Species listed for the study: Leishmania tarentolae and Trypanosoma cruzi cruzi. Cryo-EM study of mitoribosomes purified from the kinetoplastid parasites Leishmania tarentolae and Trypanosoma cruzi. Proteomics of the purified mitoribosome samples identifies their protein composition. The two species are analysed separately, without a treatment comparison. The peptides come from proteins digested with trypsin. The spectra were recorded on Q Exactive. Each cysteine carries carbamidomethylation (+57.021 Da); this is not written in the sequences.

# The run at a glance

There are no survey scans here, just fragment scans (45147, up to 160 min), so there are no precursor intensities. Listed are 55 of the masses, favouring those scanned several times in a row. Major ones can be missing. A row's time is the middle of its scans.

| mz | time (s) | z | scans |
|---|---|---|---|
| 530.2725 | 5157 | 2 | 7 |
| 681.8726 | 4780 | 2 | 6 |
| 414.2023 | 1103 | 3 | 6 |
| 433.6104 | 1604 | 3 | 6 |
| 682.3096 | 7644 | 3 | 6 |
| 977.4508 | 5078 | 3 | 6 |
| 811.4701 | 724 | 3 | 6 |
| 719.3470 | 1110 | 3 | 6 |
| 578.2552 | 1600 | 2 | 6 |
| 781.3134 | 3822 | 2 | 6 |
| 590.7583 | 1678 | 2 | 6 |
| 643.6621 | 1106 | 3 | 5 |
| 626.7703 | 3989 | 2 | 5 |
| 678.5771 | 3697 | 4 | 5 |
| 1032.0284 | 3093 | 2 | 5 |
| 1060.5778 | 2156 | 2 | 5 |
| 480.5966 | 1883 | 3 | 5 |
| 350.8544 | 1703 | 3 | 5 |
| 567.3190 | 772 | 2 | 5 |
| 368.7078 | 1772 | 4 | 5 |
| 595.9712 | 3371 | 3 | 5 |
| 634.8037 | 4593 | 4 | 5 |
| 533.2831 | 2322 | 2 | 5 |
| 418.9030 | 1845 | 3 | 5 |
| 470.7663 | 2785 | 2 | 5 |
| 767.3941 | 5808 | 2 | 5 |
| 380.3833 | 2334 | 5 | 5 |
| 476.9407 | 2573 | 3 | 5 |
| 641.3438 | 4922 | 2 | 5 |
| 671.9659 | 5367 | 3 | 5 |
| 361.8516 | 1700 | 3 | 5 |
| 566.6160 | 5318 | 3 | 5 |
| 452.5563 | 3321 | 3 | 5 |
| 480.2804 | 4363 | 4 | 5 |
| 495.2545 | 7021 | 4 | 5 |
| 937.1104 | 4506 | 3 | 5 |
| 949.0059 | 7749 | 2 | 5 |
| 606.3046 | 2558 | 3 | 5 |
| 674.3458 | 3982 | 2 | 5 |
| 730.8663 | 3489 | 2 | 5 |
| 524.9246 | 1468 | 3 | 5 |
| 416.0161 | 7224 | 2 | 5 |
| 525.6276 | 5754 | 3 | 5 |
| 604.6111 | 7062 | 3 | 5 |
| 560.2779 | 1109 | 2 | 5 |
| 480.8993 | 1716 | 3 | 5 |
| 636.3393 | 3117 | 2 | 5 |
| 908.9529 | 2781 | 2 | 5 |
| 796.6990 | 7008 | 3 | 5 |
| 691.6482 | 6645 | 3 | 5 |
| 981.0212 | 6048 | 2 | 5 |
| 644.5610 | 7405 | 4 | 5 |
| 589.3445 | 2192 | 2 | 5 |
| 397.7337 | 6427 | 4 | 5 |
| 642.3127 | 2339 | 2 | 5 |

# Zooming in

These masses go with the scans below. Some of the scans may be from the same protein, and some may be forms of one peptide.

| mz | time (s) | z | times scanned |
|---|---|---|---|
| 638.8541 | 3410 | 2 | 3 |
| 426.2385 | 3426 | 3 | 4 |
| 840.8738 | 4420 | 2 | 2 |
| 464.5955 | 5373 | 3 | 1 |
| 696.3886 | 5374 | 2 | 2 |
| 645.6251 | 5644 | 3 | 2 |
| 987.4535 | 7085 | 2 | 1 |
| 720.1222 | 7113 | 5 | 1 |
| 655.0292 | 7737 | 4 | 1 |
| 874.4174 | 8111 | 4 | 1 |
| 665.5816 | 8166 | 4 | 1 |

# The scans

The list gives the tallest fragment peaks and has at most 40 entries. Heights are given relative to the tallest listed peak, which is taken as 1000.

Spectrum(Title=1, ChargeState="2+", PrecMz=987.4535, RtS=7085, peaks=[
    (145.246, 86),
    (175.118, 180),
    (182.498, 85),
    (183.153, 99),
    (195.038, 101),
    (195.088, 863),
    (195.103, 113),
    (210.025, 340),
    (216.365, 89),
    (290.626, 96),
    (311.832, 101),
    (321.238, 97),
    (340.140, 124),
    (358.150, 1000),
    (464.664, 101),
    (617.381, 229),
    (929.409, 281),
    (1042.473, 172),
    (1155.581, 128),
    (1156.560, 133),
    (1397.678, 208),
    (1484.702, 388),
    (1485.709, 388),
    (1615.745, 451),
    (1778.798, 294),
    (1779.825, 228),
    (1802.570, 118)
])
Top candidate: no confident match

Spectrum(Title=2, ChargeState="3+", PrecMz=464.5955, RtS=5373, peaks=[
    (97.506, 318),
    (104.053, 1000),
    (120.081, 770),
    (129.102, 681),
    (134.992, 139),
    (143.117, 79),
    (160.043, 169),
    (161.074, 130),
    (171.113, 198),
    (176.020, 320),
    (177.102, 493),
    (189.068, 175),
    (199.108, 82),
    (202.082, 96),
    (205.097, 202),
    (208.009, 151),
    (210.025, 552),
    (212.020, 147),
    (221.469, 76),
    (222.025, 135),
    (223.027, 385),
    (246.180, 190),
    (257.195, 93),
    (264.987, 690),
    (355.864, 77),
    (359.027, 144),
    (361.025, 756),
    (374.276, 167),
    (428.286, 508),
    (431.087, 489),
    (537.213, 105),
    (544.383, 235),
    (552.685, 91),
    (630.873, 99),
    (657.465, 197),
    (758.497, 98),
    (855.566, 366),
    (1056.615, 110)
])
Top candidate: MGFSNPTLGIKKV - very strong
Source protein: Mitochondrial ribosomal protein S18 (LtaPh_3623400, A0A640KWC9, Leishmania tarentolae)
Fragment matches: y2 = 246.180 | y3 = 374.276 | y5 = 544.383 | y6 = 657.465 | y8 = 855.566 | y8^2 = 428.286 | y12^2 = 630.873 | b2 = 189.068 | b5 = 537.213 | a2 = 161.074 | imm(M) = 104.053 | imm(F) = 120.081

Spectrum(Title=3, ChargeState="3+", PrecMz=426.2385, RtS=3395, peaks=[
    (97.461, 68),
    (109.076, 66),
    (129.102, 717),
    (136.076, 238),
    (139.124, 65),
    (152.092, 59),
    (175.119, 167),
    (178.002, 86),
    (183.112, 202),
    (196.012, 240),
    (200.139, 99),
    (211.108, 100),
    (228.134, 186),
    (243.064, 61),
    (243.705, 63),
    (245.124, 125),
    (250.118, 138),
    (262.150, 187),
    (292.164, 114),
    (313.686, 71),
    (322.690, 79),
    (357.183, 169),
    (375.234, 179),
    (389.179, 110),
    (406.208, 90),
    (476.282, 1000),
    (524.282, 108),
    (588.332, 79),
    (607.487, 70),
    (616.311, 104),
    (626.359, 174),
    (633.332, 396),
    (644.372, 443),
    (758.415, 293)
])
Top candidate: LNYKNPATISR - very strong
Source protein: Mitochondrial ribosomal protein S18 (LtaPh_3623400, A0A640KWC9, Leishmania tarentolae)
Fragment matches: y1 = 175.119 | y2 = 262.150 | y3 = 375.234 | y4 = 476.282 | y6 = 644.372 | y6^2 = 322.690 | y7 = 758.415 | b2 = 228.134 | b5 = 633.332 | y2-17 = 245.124 | y6-18 = 626.359 | y6-18^2 = 313.686 | b2-17 = 211.108 | b5-17 = 616.311 | b6-17^2 = 357.183 | a2 = 200.139 | internal-YK = 292.164 | internal-NYK = 406.208 | imm(Y) = 136.076

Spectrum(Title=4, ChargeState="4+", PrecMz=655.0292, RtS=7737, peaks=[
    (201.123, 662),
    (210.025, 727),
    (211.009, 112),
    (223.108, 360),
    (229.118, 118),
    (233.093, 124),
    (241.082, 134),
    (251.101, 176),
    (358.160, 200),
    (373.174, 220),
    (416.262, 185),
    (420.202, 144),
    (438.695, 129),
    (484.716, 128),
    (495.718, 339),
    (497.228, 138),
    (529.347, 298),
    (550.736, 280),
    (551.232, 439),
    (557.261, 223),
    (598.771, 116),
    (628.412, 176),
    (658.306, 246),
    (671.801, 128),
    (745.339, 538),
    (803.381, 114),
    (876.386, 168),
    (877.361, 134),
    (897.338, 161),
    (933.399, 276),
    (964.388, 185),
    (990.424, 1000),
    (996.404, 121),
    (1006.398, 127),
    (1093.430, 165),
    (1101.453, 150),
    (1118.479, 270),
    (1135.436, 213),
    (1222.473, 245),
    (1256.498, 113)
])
Top candidate: YSEDMRDVMEELQGGMSTHNMR at M+1 - very strong
Source protein: G domain-containing protein (ECC02_002690, A0A7J6YBE2, Trypanosoma cruzi)
Fragment matches: y3 = 420.202 | y4 = 557.261 | y5 = 658.306 | y6 = 745.339 | y6^2 = 373.174 | y7 = 876.386 | y7^2 = 438.695 | y8 = 933.399 | y9 = 990.424 | y9^2 = 495.718 | y10 = 1118.479 | y13^3 = 497.228 | b2 = 251.101 | b7 = 897.338 | b8 = 996.404 | b10 = 1256.498 | y10-17 = 1101.453 | y10-18^2 = 550.736 | y10-17^2 = 551.232 | y12-18^2 = 671.801 | b2-18 = 233.093 | a2 = 223.108

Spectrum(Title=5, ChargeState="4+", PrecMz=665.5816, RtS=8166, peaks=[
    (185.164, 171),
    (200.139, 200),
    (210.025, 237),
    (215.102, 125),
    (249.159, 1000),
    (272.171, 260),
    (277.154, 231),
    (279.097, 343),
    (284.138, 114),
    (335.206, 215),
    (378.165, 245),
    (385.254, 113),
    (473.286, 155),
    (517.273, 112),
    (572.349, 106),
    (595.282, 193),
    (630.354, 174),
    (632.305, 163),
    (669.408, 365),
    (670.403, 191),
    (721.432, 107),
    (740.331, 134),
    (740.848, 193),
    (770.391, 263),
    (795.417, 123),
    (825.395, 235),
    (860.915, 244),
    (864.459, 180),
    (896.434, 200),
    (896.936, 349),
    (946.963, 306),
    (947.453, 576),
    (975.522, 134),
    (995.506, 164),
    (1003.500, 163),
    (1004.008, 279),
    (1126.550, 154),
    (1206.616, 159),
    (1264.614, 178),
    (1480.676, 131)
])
Top candidate: YIYDVLTAAGISEHMAECLHLPR - very strong
Source protein: G domain-containing protein (ECC02_002690, A0A7J6YBE2, Trypanosoma cruzi)
Fragment matches: y2 = 272.171 | y3 = 385.254 | y6 = 795.417 | y8 = 995.506 | y9 = 1126.550 | y10^2 = 632.305 | y12^2 = 740.331 | y14^2 = 825.395 | y15^2 = 860.915 | y16^2 = 896.434 | y17^2 = 946.963 | y18^2 = 1003.500 | b2 = 277.154 | a2 = 249.159 | internal-YDV = 378.165 | y16^2 13C = 896.936 | y18^2 13C = 1004.008

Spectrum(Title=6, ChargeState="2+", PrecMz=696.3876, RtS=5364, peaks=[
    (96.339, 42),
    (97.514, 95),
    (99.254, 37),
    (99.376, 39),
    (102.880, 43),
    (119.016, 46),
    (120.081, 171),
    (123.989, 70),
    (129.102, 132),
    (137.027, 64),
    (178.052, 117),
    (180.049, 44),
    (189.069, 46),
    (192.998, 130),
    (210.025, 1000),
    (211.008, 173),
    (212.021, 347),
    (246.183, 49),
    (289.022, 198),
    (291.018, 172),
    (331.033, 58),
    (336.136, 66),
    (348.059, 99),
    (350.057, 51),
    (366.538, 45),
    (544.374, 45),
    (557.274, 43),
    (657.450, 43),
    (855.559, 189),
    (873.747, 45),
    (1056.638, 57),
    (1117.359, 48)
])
Same neutral mass as scan 2, at another charge and at about the same time. Recurring here: that scan's b2, y2, y5 and y8.
Top candidate: MGFSNPTLGIKKV - strong
Source protein: Mitochondrial ribosomal protein S18 (LtaPh_3623400, A0A640KWC9, Leishmania tarentolae)
Fragment matches: y2 = 246.183 | y5 = 544.374 | y8 = 855.559 | y10 = 1056.638 | b2 = 189.069 | b3 = 336.136 | imm(F) = 120.081

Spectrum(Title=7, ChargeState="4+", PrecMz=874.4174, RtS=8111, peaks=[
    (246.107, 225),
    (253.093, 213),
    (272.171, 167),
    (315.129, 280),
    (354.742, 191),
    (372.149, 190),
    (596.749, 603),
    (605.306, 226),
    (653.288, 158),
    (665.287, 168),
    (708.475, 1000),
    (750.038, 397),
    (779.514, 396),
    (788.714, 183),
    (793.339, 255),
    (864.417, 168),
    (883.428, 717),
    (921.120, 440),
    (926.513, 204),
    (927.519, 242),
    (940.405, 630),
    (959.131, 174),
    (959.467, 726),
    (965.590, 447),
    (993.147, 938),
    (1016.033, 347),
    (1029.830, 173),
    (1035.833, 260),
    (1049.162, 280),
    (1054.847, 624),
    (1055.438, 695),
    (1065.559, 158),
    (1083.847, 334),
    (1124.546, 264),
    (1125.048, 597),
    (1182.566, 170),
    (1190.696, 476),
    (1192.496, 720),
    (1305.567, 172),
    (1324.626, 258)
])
Top candidate: SGTSGQTDLGNIDPVRAQMFLIHDFQMGNMGR at M+1 - moderate; else SGTSGQTDLGN(+0.98)IDPVRAQMFLIHDFQMGNMGR - very weak
A deamidated peptide is hard to tell from a heavier isotope of the unmodified one.
Source protein: G domain-containing protein (ECC02_002690, A0A7J6YBE2, Trypanosoma cruzi)
Fragment matches under the best match: y6 = 665.287 | y7 = 793.339 | y8 = 940.405 | y9 = 1055.438 | y10 = 1192.496 | y10^2 = 596.749 | y11 = 1305.567 | y11^2 = 653.288 | y19^2 = 1124.546 | y19^3 = 750.038 | y25^3 = 959.131 | b3 = 246.107 | b4-18 = 315.129 | b5-18 = 372.149 | y25^3 13C = 959.467 | y19^2 13C = 1125.048

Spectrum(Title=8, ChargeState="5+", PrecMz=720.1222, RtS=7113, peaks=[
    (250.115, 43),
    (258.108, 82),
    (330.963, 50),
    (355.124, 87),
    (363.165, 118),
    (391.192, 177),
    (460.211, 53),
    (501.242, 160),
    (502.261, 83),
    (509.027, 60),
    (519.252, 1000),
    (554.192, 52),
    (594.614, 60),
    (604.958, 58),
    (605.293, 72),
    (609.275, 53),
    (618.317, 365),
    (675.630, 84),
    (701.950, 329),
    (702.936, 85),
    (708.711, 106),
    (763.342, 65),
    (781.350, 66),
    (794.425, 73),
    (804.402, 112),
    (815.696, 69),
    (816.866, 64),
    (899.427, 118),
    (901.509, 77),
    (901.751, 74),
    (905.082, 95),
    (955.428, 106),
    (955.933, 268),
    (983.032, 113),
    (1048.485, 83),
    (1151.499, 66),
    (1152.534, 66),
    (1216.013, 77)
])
Top candidate: AYQENYDPTTYSTKHTMEHFAYNWVQTDR - strong
Source protein: Mitochondrial ribosomal protein S18 (LtaPh_3623400, A0A640KWC9, Leishmania tarentolae)
Fragment matches: y3 = 391.192 | y4 = 519.252 | y5 = 618.317 | y6 = 804.402 | y9 = 1152.534 | y22^3 = 905.082 | b3 = 363.165 | b20^3 = 815.696 | y4-18 = 501.242 | internal-QE = 258.108

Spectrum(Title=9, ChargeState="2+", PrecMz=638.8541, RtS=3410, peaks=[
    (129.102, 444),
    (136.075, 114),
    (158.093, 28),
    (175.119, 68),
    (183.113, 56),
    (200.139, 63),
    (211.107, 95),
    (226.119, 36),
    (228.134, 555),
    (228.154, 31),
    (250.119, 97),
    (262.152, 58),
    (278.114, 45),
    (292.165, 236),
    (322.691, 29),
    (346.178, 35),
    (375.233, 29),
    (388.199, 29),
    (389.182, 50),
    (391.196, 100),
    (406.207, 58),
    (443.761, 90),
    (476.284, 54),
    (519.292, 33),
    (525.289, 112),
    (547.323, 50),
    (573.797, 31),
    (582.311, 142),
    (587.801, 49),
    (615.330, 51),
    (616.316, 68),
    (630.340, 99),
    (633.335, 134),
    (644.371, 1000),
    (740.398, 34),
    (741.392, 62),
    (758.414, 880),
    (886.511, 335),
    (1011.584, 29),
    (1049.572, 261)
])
The same neutral mass as scan 3, in a different charge state and at about the same time. Shared peaks include that scan's b5, y1, y2, y3, y4, y6, y6^2 and y7.
Top candidate: LNYKNPATISR - very strong
Source protein: Mitochondrial ribosomal protein S18 (LtaPh_3623400, A0A640KWC9, Leishmania tarentolae)
Fragment matches: y1 = 175.119 | y2 = 262.152 | y3 = 375.233 | y4 = 476.284 | y5 = 547.323 | y6 = 644.371 | y6^2 = 322.691 | y7 = 758.414 | y8 = 886.511 | y8^2 = 443.761 | y9 = 1049.572 | y9^2 = 525.289 | y10^2 = 582.311 | b2 = 228.134 | b3 = 391.196 | b4 = 519.292 | b5 = 633.335 | y1-17 = 158.093 | y7-18 = 740.398 | y7-17 = 741.392 | y10-17^2 = 573.797 | b2-17 = 211.107 | b5-18 = 615.330 | b5-17 = 616.316 | a2 = 200.139 | precursor-17^2 = 630.340 | internal-NY-28 = 250.119 | internal-NY = 278.114 | internal-YK = 292.165 | internal-NYK = 406.207 | imm(Y) = 136.075

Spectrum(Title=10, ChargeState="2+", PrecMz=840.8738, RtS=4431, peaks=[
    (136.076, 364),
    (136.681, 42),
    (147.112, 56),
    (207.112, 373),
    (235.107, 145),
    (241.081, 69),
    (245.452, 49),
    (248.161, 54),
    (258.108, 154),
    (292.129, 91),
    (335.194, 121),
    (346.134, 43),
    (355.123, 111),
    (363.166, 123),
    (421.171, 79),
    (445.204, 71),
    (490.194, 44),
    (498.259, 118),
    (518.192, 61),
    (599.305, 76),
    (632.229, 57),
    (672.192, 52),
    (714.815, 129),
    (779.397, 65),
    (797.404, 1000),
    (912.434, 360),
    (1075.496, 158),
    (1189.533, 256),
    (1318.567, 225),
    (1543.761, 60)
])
Top candidate: AYQENYDPTTYSTK - very strong
Source protein: Mitochondrial ribosomal protein S18 (LtaPh_3623400, A0A640KWC9, Leishmania tarentolae)
Fragment matches: y1 = 147.112 | y2 = 248.161 | y3 = 335.194 | y4 = 498.259 | y5 = 599.305 | y7 = 797.404 | y8 = 912.434 | y9 = 1075.496 | y10 = 1189.533 | y11 = 1318.567 | b2 = 235.107 | b3 = 363.166 | y7-18 = 779.397 | y12-18^2 = 714.815 | b3-17 = 346.134 | a2 = 207.112 | internal-QE = 258.108 | internal-YQ = 292.129 | internal-YQE = 421.171 | internal-NYDP = 490.194 | imm(Y) = 136.076

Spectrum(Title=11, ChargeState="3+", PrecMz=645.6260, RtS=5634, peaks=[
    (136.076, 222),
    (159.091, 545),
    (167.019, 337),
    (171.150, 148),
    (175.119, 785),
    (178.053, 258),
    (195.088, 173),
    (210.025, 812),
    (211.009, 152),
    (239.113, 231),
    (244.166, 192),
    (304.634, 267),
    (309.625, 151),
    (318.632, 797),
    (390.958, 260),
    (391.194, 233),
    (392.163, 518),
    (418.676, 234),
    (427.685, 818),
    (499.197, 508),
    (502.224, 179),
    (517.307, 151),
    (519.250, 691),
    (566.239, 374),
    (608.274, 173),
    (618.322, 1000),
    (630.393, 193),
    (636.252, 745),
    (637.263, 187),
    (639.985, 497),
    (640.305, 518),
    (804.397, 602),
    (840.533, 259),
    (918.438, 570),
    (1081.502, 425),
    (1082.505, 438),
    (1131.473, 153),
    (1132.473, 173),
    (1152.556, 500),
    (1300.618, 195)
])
Compared with scan 8, this peptide measures about 1661.72 Da lighter. Recurring here: that scan's y3, y4, y5, y6 and y9.
Top candidate: HTMEHFAYNWVQTDR - very strong
Source protein: Mitochondrial ribosomal protein S18 (LtaPh_3623400, A0A640KWC9, Leishmania tarentolae)
Fragment matches: y1 = 175.119 | y3 = 391.194 | y4 = 519.250 | y5 = 618.322 | y6 = 804.397 | y7 = 918.438 | y8 = 1081.502 | y9 = 1152.556 | b2 = 239.113 | b4 = 499.197 | b5 = 636.252 | b5^2 = 318.632 | b6^2 = 392.163 | b7^2 = 427.685 | b9 = 1131.473 | b9^2 = 566.239 | y4-17 = 502.224 | b5-18^2 = 309.625 | b7-18^2 = 418.676 | imm(Y) = 136.076 | imm(W) = 159.091 | y8 13C = 1082.505 | b9 13C = 1132.473

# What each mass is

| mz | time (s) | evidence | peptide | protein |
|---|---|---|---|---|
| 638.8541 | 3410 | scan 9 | LNYKNPATISR | Mitochondrial ribosomal protein S18 (A0A640KWC9) |
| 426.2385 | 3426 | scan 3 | LNYKNPATISR | Mitochondrial ribosomal protein S18 (A0A640KWC9) |
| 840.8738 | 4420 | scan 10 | AYQENYDPTTYSTK | Mitochondrial ribosomal protein S18 (A0A640KWC9) |
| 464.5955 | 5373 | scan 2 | MGFSNPTLGIKKV | Mitochondrial ribosomal protein S18 (A0A640KWC9) |
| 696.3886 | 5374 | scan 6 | MGFSNPTLGIKKV | Mitochondrial ribosomal protein S18 (A0A640KWC9) |
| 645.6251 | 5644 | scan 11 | HTMEHFAYNWVQTDR | Mitochondrial ribosomal protein S18 (A0A640KWC9) |
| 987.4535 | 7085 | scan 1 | unlabelled | - |
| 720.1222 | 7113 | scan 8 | AYQENYDPTTYSTKHTMEHFAYNWVQTDR | Mitochondrial ribosomal protein S18 (A0A640KWC9) |
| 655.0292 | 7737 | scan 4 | YSEDMRDVMEELQGGMSTHNMR at M+1 | G domain-containing protein (A0A7J6YBE2) |
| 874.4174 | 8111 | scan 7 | SGTSGQTDLGNIDPVRAQMFLIHDFQMGNMGR at M+1 (uncertain) | G domain-containing protein (A0A7J6YBE2) |
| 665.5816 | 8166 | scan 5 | YIYDVLTAAGISEHMAECLHLPR | G domain-containing protein (A0A7J6YBE2) |

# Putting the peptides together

- Scans 2, 3, 6, 8, 9, 10 and 11: 5 peptides of Mitochondrial ribosomal protein S18 (LtaPh_3623400, A0A640KWC9, Leishmania tarentolae). These scans cover residues 129-139, 194-222 and 313-325 of its 325 residues.
- Scans 4, 5 and 7: 3 peptides of G domain-containing protein (ECC02_002690, A0A7J6YBE2, Trypanosoma cruzi). These scans cover residues 269-291, 307-338 and 392-413 of its 452 residues.